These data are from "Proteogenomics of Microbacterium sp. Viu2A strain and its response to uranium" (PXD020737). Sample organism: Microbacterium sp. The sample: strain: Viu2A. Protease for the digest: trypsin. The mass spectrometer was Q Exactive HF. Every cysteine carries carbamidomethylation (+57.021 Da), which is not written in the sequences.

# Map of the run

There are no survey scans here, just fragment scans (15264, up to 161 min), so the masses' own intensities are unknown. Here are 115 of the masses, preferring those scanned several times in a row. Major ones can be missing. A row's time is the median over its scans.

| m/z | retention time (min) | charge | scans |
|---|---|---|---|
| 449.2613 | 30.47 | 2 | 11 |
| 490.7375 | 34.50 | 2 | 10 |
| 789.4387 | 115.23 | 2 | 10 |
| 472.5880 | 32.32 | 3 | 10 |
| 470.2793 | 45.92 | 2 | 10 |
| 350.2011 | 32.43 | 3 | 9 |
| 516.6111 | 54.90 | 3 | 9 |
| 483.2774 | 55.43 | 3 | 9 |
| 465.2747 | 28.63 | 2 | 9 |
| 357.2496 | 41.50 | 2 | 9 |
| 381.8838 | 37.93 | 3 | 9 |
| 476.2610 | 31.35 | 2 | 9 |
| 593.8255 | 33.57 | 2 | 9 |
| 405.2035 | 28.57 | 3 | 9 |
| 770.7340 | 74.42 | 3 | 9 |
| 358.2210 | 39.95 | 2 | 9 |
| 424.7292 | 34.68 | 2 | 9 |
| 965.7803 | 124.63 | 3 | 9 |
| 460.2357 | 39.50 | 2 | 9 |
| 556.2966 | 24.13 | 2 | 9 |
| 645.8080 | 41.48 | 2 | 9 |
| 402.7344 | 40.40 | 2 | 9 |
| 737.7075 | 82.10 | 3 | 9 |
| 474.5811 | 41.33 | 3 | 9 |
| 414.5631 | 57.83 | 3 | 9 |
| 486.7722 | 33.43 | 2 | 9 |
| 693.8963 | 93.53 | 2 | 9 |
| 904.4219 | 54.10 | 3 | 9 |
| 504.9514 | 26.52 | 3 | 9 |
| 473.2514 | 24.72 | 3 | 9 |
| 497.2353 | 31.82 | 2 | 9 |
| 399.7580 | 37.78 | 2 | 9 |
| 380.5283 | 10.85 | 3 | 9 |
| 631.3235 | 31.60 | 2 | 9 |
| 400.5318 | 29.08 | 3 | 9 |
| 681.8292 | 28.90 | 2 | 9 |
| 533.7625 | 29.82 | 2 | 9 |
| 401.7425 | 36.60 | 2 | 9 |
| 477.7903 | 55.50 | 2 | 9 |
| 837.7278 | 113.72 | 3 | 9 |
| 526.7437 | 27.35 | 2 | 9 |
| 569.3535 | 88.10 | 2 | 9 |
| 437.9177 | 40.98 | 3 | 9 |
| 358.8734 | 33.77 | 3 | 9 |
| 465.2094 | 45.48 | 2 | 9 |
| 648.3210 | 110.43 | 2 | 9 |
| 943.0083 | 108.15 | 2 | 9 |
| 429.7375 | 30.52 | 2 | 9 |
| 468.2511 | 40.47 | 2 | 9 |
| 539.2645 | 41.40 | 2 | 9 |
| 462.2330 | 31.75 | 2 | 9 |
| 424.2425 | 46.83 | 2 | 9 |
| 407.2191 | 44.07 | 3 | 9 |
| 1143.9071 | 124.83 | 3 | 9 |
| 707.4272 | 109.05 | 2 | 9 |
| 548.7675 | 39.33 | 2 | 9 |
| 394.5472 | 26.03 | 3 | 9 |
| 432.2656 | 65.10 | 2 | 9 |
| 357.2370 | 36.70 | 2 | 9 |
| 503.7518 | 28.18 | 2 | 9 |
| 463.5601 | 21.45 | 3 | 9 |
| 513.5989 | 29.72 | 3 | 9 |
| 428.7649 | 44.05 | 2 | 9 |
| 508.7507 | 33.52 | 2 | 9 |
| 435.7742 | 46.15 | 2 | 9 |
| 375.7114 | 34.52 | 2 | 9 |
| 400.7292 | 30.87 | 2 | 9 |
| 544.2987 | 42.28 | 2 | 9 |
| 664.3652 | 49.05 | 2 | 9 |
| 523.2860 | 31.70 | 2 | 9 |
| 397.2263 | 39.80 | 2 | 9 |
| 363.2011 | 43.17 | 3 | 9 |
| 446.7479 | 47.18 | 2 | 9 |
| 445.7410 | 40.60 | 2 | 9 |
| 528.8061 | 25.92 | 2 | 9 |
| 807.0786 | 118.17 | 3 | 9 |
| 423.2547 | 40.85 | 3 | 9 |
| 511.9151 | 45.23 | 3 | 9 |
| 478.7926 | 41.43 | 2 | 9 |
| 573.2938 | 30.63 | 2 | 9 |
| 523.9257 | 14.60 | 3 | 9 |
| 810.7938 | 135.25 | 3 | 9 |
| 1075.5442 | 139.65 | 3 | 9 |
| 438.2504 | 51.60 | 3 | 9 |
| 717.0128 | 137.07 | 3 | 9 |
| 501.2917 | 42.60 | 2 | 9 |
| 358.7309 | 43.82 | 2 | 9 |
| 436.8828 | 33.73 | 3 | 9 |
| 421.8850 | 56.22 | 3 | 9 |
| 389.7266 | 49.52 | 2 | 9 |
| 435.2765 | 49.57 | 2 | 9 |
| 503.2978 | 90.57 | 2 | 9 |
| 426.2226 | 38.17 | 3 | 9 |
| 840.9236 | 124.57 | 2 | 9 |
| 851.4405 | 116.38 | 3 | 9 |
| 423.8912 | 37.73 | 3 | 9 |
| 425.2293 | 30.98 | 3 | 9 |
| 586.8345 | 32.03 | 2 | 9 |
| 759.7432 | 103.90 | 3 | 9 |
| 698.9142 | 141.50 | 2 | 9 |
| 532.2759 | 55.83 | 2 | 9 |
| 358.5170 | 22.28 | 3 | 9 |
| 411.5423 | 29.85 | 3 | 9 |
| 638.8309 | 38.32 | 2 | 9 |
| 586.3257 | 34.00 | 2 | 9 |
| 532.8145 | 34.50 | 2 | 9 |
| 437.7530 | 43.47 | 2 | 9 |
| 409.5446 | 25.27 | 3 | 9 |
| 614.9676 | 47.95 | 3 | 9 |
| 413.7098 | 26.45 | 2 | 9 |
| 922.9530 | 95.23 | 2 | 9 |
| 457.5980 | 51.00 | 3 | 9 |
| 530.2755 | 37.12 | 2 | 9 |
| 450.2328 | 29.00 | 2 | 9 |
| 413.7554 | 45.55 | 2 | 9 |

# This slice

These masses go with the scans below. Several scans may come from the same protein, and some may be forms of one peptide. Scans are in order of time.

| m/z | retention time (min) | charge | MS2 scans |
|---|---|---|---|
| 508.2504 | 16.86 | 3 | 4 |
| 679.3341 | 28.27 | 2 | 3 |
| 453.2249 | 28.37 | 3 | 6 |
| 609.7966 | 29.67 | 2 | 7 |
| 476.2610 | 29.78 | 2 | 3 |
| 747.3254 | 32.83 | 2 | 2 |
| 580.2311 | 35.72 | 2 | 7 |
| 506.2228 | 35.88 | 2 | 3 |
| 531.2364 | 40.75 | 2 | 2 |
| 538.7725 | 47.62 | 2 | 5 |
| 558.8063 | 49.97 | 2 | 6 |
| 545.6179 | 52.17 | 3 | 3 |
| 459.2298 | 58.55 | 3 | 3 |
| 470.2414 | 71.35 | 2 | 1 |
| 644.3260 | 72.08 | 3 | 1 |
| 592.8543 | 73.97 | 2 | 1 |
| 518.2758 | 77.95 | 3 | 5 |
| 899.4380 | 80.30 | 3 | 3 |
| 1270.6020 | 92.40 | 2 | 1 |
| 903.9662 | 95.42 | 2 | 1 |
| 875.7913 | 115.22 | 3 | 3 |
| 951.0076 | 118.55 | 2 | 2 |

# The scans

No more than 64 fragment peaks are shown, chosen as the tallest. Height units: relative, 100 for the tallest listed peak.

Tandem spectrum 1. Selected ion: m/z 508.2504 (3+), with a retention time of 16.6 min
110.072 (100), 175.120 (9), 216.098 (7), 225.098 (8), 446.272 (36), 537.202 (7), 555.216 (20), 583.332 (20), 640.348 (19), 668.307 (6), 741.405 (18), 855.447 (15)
First choice: HSNTDLNTGHGTIR (99%)
From: Acetolactate synthase (PWF71_09400, A0AAJ5SGX7, Microbacterium maritypicum)
Marked peaks: 110.072 = immonium H; 175.120 = y1; 216.098 = int NT; 225.098 = b2; 446.272 = y4; 537.202 = b5-H2O; 555.216 = b5; 583.332 = y5; 640.348 = y6; 668.307 = b6; 741.405 = y7; 855.447 = y8

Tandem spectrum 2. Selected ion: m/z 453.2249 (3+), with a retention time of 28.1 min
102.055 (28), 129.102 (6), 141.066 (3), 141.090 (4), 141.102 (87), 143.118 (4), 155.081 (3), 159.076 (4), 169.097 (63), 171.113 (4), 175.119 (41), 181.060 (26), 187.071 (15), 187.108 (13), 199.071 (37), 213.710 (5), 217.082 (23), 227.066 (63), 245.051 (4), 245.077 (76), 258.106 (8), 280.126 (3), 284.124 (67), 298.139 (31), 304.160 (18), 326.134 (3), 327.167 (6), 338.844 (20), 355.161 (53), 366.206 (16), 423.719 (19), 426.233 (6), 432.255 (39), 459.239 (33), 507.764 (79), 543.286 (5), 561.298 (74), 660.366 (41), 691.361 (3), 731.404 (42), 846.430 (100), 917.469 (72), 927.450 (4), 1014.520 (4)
First choice: EDVPADAVEKER (99%)
From: Translation elongation factor Ts (tsf, A0ACD4B1G6, Microbacterium maritypicum)
Marked peaks: 102.055 = a1; 141.102 = int PA-CO; 143.118 = int AV-CO; 159.076 = int AD-CO; 169.097 = int PA; 171.113 = int AV; 175.119 = y1; 187.071 = int AD; 217.082 = a2; 227.066 = b2-H2O; 245.077 = b2; 258.106 = int ADA; 284.124 = int PAD; 304.160 = y2; 326.134 = b3-H2O; 338.844 = y9^3; 355.161 = int PADA; 366.206 = y6^2; 423.719 = y7^2; 432.255 = y3; 459.239 = y8^2; 507.764 = y9^2; 543.286 = y4-H2O; 561.298 = y4; 660.366 = y5; 731.404 = y6; 846.430 = y7; 917.469 = y8; 1014.520 = y9

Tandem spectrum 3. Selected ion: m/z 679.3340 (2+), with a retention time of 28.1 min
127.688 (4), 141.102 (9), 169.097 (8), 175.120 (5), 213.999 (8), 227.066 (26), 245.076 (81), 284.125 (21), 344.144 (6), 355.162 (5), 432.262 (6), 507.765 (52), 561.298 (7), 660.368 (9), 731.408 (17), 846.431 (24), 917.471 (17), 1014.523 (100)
The same neutral mass as scan 2, at another charge and at about the same time. Recurring here: scan 2's y3, y4, y5, y6, y7, y8, y9 and y9^2.
First choice: EDVPADAVEKER (99%)
From: Translation elongation factor Ts (tsf, A0ACD4B1G6, Microbacterium maritypicum)
Marked peaks: 141.102 = int PA-CO; 169.097 = int PA; 175.120 = y1; 227.066 = b2-H2O; 245.076 = b2; 284.125 = int PAD; 344.144 = b3; 355.162 = int PADA; 432.262 = y3; 507.765 = y9^2; 561.298 = y4; 660.368 = y5; 731.408 = y6; 846.431 = y7; 917.471 = y8; 1014.523 = y9

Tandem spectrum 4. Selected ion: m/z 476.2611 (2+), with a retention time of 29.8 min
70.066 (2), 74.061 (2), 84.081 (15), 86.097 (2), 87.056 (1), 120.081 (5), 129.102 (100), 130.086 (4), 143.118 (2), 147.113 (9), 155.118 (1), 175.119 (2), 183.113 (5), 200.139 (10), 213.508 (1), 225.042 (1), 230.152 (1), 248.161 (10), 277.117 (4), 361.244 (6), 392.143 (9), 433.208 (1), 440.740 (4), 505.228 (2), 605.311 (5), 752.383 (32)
First choice: AKFEDLTK (99%)
From: Molecular chaperone DnaK (dnaK, A0ACD4B5A9, Microbacterium maritypicum)
Marked peaks: 74.061 = immonium T; 84.081 = immonium K-NH3; 86.097 = immonium L/I; 120.081 = immonium F; 129.102 = y1-H2O; 130.086 = y1-NH3; 147.113 = y1; 183.113 = b2-NH3; 200.139 = b2; 230.152 = y2-H2O; 248.161 = y2; 361.244 = y3; 392.143 = int FED; 440.740 = y7^2; 505.228 = int FEDL; 605.311 = y5; 752.383 = y6

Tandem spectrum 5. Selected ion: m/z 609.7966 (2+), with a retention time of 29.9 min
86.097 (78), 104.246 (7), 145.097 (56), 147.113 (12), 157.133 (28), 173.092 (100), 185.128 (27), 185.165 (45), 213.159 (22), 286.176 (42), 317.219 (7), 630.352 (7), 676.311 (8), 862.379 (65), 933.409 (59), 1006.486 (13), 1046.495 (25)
First choice: TALAGEDDEAVK (99%)
From: Molecular chaperone DnaK (dnaK, A0ACD4B5A9, Microbacterium maritypicum)
Marked peaks: 86.097 = immonium L/I; 145.097 = a2; 147.113 = y1; 157.133 = int AL-CO; 173.092 = b2; 185.128 = int AL; 286.176 = b3; 317.219 = y3; 676.311 = y6; 862.379 = y8; 933.409 = y9; 1046.495 = y10

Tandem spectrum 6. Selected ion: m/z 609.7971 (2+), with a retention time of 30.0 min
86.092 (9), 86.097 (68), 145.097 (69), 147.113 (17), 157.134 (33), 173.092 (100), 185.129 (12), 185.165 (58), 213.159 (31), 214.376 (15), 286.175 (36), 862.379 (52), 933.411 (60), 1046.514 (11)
The same precursor as scan 5 and at about the same time. Recurring here: that scan's b2, b3, y1, y8 and y9.
First choice: TALAGEDDEAVK (90%)
From: Molecular chaperone DnaK (dnaK, A0ACD4B5A9, Microbacterium maritypicum)
Marked peaks: 86.097 = immonium L/I; 145.097 = a2; 147.113 = y1; 157.134 = int AL-CO; 173.092 = b2; 185.129 = int AL; 286.175 = b3; 862.379 = y8; 933.411 = y9

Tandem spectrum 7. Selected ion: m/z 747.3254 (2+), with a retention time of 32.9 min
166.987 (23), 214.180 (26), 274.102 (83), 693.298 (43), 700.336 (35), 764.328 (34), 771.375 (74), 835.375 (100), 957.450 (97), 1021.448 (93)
First choice: TGDAQWAAGDQM[Oxidation]AR (90%)
From: Pyruvate dehydrogenase (Acetyl-transferring), homodimeric type (aceE, A0ACD4BAR4, Microbacterium maritypicum)
Marked peaks: 274.102 = b3; 693.298 = y6; 700.336 = y7-CH4SO; 764.328 = y7; 771.375 = y8-CH4SO; 835.375 = y8; 957.450 = y9-CH4SO; 1021.448 = y9

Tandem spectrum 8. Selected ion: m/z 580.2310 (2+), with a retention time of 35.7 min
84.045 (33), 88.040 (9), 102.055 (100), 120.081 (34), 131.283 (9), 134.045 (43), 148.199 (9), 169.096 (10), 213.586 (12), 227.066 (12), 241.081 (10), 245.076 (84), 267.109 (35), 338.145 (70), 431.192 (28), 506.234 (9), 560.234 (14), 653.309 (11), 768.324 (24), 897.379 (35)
First choice: EHAPAFDEED (99%)
From: Acetolactate synthase (PWF71_09400, A0AAJ5SGX7, Microbacterium maritypicum)
Marked peaks: 84.045 = immonium E-H2O; 88.040 = immonium D; 102.055 = a1; 120.081 = immonium F; 134.045 = y1; 169.096 = int AP; 245.076 = y2-H2O; 267.109 = b2; 338.145 = b3; 431.192 = int PAFD; 506.234 = b5; 560.234 = int PAFDE; 653.309 = b6; 768.324 = b7; 897.379 = b8

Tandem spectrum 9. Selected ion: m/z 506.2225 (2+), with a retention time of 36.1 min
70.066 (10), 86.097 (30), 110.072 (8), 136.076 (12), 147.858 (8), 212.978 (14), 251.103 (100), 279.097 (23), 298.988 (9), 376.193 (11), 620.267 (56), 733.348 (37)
First choice: DYLDESGGR (90%)
From: GuaB3 family IMP dehydrogenase-related protein (NMQ05_05310, A0ACD4BCW0, Microbacterium maritypicum)
Marked peaks: 86.097 = immonium L/I; 136.076 = immonium Y; 251.103 = a2; 279.097 = b2; 376.193 = y4; 620.267 = y6; 733.348 = y7

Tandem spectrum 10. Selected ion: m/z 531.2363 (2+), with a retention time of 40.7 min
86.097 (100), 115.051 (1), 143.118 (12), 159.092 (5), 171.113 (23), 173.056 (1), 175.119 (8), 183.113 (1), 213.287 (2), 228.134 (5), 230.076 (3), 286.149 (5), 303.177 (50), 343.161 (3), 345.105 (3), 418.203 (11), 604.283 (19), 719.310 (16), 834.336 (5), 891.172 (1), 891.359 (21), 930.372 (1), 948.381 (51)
First choice: LGGDDWDQR (99%)
From: Molecular chaperone DnaK (dnaK, A0ACD4B5A9, Microbacterium maritypicum)
Marked peaks: 86.097 = immonium L/I; 115.051 = int GG; 143.118 = a2; 159.092 = immonium W; 171.113 = b2; 173.056 = int GD; 175.119 = y1; 228.134 = b3; 230.076 = int GGD; 286.149 = y2-NH3; 303.177 = y2; 343.161 = b4; 345.105 = int GGDD; 418.203 = y3; 604.283 = y4; 719.310 = y5; 834.336 = y6; 891.359 = y7; 930.372 = y8-H2O; 948.381 = y8

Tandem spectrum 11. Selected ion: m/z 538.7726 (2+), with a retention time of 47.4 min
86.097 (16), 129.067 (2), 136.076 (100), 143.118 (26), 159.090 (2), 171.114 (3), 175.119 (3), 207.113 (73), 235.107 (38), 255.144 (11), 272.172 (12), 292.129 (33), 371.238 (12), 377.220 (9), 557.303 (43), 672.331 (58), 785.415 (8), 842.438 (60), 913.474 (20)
First choice: YAGIDGEVPR (99%)
From: 2,3-bisphosphoglycerate-dependent phosphoglycerate mutase (gpm, A0A4Y4B4A3, Microbacterium maritypicum)
Marked peaks: 86.097 = immonium L/I; 129.067 = int AG; 136.076 = immonium Y; 143.118 = int GI-CO; 171.114 = int GI; 175.119 = y1; 207.113 = a2; 235.107 = b2; 255.144 = y2-NH3; 272.172 = y2; 292.129 = b3; 371.238 = y3; 557.303 = y5; 672.331 = y6; 785.415 = y7; 842.438 = y8; 913.474 = y9

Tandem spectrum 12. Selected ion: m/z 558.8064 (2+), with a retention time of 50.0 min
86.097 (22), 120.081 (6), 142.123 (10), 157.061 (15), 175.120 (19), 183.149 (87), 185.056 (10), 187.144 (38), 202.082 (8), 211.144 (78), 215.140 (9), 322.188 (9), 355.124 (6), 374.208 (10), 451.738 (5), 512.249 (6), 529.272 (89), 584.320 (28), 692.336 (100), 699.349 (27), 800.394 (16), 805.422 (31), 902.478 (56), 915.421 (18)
First choice: LTPLYPQER (99%)
From: Transcription termination factor Rho (rho, A0A4Y4B8I8, Microbacterium maritypicum)
Marked peaks: 86.097 = immonium L/I; 175.120 = y1; 183.149 = int PL-CO; 187.144 = a2; 211.144 = int PL; 215.140 = b2; 374.208 = int PLY; 451.738 = y7^2; 512.249 = y4-NH3; 529.272 = y4; 692.336 = y5; 805.422 = y6; 902.478 = y7
Probably co-isolated: SNDTDYVFR (2+, m/z 558.75): 202.082 = b2; 322.188 = y2; 584.320 = y4; 699.349 = y5; 800.394 = y6; 915.421 = y7

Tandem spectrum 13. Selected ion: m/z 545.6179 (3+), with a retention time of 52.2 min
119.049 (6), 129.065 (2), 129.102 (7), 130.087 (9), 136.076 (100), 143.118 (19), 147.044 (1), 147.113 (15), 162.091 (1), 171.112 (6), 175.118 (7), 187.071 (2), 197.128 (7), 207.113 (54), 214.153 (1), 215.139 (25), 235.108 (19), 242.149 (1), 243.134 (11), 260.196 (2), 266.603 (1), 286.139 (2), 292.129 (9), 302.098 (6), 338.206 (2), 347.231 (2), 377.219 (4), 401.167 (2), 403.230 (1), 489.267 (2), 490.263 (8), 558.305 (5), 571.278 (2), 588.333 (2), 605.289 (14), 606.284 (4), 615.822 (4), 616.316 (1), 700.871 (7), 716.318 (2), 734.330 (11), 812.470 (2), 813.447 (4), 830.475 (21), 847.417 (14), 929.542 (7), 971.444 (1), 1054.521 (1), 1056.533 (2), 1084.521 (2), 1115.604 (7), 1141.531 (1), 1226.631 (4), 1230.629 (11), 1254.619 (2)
Relative to scan 11, this peptide measures about 558.30 Da heavier. The peaks in common include that scan's b2 and b3. Moved by the same mass: scan 11's y2 to 830.475 (y7 here), y3 to 929.542 (y8 here), y5 to 1115.604 (y10 here), y6 to 1230.629 (y11 here).
First choice: YAGIDGEVPRTESLK (99%)
From: 2,3-bisphosphoglycerate-dependent phosphoglycerate mutase (gpm, A0A4Y4B4A3, Microbacterium maritypicum)
Marked peaks: 129.065 = int AG; 129.102 = y1-H2O; 130.087 = y1-NH3; 136.076 = immonium Y; 143.118 = int GI-CO; 147.113 = y1; 171.112 = int GI; 187.071 = int GE; 197.128 = int VP; 207.113 = a2; 235.108 = b2; 242.149 = int AGI; 260.196 = y2; 286.139 = int GID; 292.129 = b3; 302.098 = int DGE; 347.231 = y3; 401.167 = int DGEV; 558.305 = y10^2; 571.278 = b11-H2O^2; 615.822 = y11^2; 700.871 = y13^2; 812.470 = y7-H2O; 813.447 = y7-NH3; 830.475 = y7; 929.542 = y8; 1115.604 = y10; 1230.629 = y11

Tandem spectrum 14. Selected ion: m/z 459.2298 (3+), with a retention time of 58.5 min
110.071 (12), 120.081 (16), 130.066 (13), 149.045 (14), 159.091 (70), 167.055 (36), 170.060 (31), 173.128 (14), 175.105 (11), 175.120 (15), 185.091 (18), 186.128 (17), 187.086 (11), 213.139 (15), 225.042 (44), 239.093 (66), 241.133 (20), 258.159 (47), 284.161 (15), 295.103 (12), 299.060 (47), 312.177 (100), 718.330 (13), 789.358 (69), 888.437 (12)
First choice: WVTTVAGSFDHR (90%)
From: Dihydrolipoamide acetyltransferase component of pyruvate dehydrogenase complex (MLI01_03260, A0A4Y4B106, Microbacterium maritypicum)
Marked peaks: 110.071 = immonium H; 120.081 = immonium F; 159.091 = immonium W; 175.120 = y1; 258.159 = a2; 312.177 = y2; 718.330 = y6; 888.437 = y8

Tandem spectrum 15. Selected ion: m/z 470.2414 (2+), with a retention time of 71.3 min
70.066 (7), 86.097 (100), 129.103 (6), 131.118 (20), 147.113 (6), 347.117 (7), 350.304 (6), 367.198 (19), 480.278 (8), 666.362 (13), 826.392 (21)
First choice: ICWLGYK (99%)
From: Urocanate hydratase (hutU, A0AAJ6ANV2, Microbacterium maritypicum)
Marked peaks: 86.097 = immonium L/I; 129.103 = y1-H2O; 147.113 = y1; 347.117 = int CW; 367.198 = y3; 480.278 = y4; 666.362 = y5; 826.392 = y6

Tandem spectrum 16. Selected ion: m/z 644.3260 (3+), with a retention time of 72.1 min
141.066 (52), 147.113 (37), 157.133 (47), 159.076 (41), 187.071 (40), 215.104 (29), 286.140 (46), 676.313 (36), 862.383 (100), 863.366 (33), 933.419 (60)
Relative to scan 6, this peptide measures about 712.38 Da heavier. The peaks in common include that scan's y1, y8 and y9.
First choice: ADVDALKTALAGEDDEAVK (90%)
From: Molecular chaperone DnaK (dnaK, A0ACD4B5A9, Microbacterium maritypicum)
Marked peaks: 147.113 = y1; 159.076 = a2; 187.071 = b2; 215.104 = int DV; 286.140 = b3; 676.313 = y6; 862.383 = y8; 933.419 = y9

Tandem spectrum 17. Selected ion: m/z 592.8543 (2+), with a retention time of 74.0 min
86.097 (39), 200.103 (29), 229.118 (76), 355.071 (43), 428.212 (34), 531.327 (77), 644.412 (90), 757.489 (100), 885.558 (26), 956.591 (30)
First choice: LDAQLIVVGTR (99%)
From: Universal stress protein (NMQ05_02110, A0ACD4B7J3, Microbacterium maritypicum)
Marked peaks: 86.097 = immonium L/I; 200.103 = int AQ; 229.118 = b2; 428.212 = b4; 531.327 = y5; 644.412 = y6; 757.489 = y7; 885.558 = y8; 956.591 = y9

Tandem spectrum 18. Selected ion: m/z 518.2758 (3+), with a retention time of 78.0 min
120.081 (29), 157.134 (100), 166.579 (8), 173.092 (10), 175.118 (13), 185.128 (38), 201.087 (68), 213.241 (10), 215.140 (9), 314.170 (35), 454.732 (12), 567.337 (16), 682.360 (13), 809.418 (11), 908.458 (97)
First choice: AIAELFPEDAALHR (90%)
From: Urocanate hydratase (hutU, A0AAJ6ANV2, Microbacterium maritypicum)
Marked peaks: 120.081 = immonium F; 157.134 = a2; 173.092 = int AE-CO; 175.118 = y1; 185.128 = b2; 201.087 = int AE; 314.170 = int IAE; 454.732 = y8^2; 567.337 = y5; 682.360 = y6; 908.458 = y8

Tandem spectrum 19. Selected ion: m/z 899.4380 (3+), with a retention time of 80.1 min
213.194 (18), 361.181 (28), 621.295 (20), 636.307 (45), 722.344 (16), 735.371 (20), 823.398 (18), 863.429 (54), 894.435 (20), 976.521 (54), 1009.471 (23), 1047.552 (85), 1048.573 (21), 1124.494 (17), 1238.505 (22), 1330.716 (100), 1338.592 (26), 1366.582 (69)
First choice: RSETFTTADDNQPSVAIQVFQGER (99%)
From: Molecular chaperone DnaK (dnaK, A0ACD4B5A9, Microbacterium maritypicum)
Marked peaks: 361.181 = y3; 621.295 = b5; 636.307 = y5; 722.344 = b6; 735.371 = y6; 823.398 = b7; 863.429 = y7; 894.435 = b8; 976.521 = y8; 1009.471 = b9; 1047.552 = y9; 1124.494 = b10; 1238.505 = b11; 1330.716 = y12; 1338.592 = a12; 1366.582 = b12

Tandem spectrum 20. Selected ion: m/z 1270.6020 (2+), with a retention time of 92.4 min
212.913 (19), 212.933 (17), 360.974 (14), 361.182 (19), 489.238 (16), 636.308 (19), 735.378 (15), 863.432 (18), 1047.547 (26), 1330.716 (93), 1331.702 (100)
Relative to scan 19, the neutral mass is about 156.10 Da lighter. Shared peaks include that scan's y3, y5, y6, y7, y9 and y12.
First choice: SETFTTADDNQPSVAIQVFQGER (90%)
From: Molecular chaperone DnaK (dnaK, A0ACD4B5A9, Microbacterium maritypicum)
Marked peaks: 361.182 = y3; 489.238 = y4; 636.308 = y5; 735.378 = y6; 863.432 = y7; 1047.547 = y9; 1330.716 = y12

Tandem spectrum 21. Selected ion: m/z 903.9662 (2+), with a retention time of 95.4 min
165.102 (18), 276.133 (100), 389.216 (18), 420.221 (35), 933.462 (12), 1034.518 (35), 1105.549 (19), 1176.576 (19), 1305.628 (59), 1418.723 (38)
First choice: FQIIEAATGEIVDSSAR (99%)
From: Peptidyl-prolyl cis-trans isomerase (F6W70_06600, A0AAD3X4C4, Microbacterium maritypicum)
Marked peaks: 276.133 = b2; 389.216 = b3; 420.221 = y4; 933.462 = y9; 1034.518 = y10; 1105.549 = y11; 1176.576 = y12; 1305.628 = y13; 1418.723 = y14

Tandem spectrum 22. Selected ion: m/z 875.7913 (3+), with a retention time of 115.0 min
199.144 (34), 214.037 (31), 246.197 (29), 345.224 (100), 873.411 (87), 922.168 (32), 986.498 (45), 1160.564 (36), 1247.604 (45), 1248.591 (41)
First choice: VVIAAAEAGIPAPAFSSSLSYYDGIR (60%); else something unlisted (40%)
From: 6-phosphogluconate dehydrogenase, decarboxylating (gnd, A0A4Y4B400, Microbacterium maritypicum), if the peptide is right
Marked peaks: 199.144 = b2; 345.224 = y3; 873.411 = y7; 986.498 = y8; 1160.564 = y10; 1247.604 = y11

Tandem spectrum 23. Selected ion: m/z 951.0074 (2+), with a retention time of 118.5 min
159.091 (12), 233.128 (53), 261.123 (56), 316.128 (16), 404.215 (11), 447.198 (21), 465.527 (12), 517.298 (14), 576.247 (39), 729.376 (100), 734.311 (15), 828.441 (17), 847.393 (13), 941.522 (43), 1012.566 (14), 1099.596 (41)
First choice: LLPYWESAIVPDLEAGK (90%)
From: 2,3-bisphosphoglycerate-dependent phosphoglycerate mutase (gpm, A0A4Y4B4A3, Microbacterium maritypicum)
Marked peaks: 159.091 = immonium W; 233.128 = int PY-CO; 261.123 = int PY; 316.128 = int WE; 404.215 = y4; 447.198 = int PYW; 517.298 = y5; 576.247 = int PYWE; 729.376 = y7; 734.311 = int PYWESA; 828.441 = y8; 941.522 = y9; 1012.566 = y10; 1099.596 = y11

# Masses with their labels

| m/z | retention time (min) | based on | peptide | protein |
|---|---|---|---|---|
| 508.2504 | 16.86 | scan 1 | HSNTDLNTGHGTIR | Acetolactate synthase (A0AAJ5SGX7) |
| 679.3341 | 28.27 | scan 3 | EDVPADAVEKER | tsf |
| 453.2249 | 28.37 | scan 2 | EDVPADAVEKER | tsf |
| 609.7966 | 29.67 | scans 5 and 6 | TALAGEDDEAVK | dnaK |
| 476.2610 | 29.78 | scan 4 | AKFEDLTK | dnaK |
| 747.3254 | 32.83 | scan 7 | TGDAQWAAGDQM[Oxidation]AR | aceE |
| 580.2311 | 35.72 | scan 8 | EHAPAFDEED | Acetolactate synthase (A0AAJ5SGX7) |
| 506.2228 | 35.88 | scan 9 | DYLDESGGR | GuaB3 family IMP dehydrogenase-related protein (A0ACD4BCW0) |
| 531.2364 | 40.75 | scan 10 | LGGDDWDQR | dnaK |
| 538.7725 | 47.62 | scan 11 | YAGIDGEVPR | gpm |
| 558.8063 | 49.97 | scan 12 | LTPLYPQER | rho |
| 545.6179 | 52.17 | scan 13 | YAGIDGEVPRTESLK | gpm |
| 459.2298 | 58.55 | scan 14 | WVTTVAGSFDHR | Dihydrolipoamide acetyltransferase component of pyruvate dehydrogenase complex (A0A4Y4B106) |
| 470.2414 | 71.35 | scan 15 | ICWLGYK | hutU |
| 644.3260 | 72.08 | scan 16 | ADVDALKTALAGEDDEAVK | dnaK |
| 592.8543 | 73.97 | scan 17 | LDAQLIVVGTR | Universal stress protein (A0ACD4B7J3) |
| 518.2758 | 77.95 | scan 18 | AIAELFPEDAALHR | hutU |
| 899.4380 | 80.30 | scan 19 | RSETFTTADDNQPSVAIQVFQGER | dnaK |
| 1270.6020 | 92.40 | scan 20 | SETFTTADDNQPSVAIQVFQGER | dnaK |
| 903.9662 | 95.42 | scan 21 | FQIIEAATGEIVDSSAR | Peptidyl-prolyl cis-trans isomerase (A0AAD3X4C4) |
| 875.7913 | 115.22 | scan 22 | VVIAAAEAGIPAPAFSSSLSYYDGIR (uncertain) | gnd, if the peptide is right |
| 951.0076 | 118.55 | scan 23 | LLPYWESAIVPDLEAGK | gpm |

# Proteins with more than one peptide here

- Scans 1 and 8: 2 peptides of Acetolactate synthase (PWF71_09400, A0AAJ5SGX7, Microbacterium maritypicum). These scans cover residues 509-522 and 591-600 of its 600 residues.
- Scans 4, 5, 6, 10, 16, 19 and 20: 6 peptides of Molecular chaperone DnaK (dnaK, A0ACD4B5A9, Microbacterium maritypicum). These scans cover residues 203-211, 279-286, 398-421 and 543-561 of its 621 residues.
- Scans 11, 13 and 23: 3 peptides of 2,3-bisphosphoglycerate-dependent phosphoglycerate mutase (gpm, A0A4Y4B4A3, Microbacterium maritypicum). These scans cover residues 141-155 and 161-177 of its 249 residues.
- Scans 15 and 18: 2 peptides of Urocanate hydratase (hutU, A0AAJ6ANV2, Microbacterium maritypicum). These scans cover residues 378-391 and 409-415 of its 554 residues.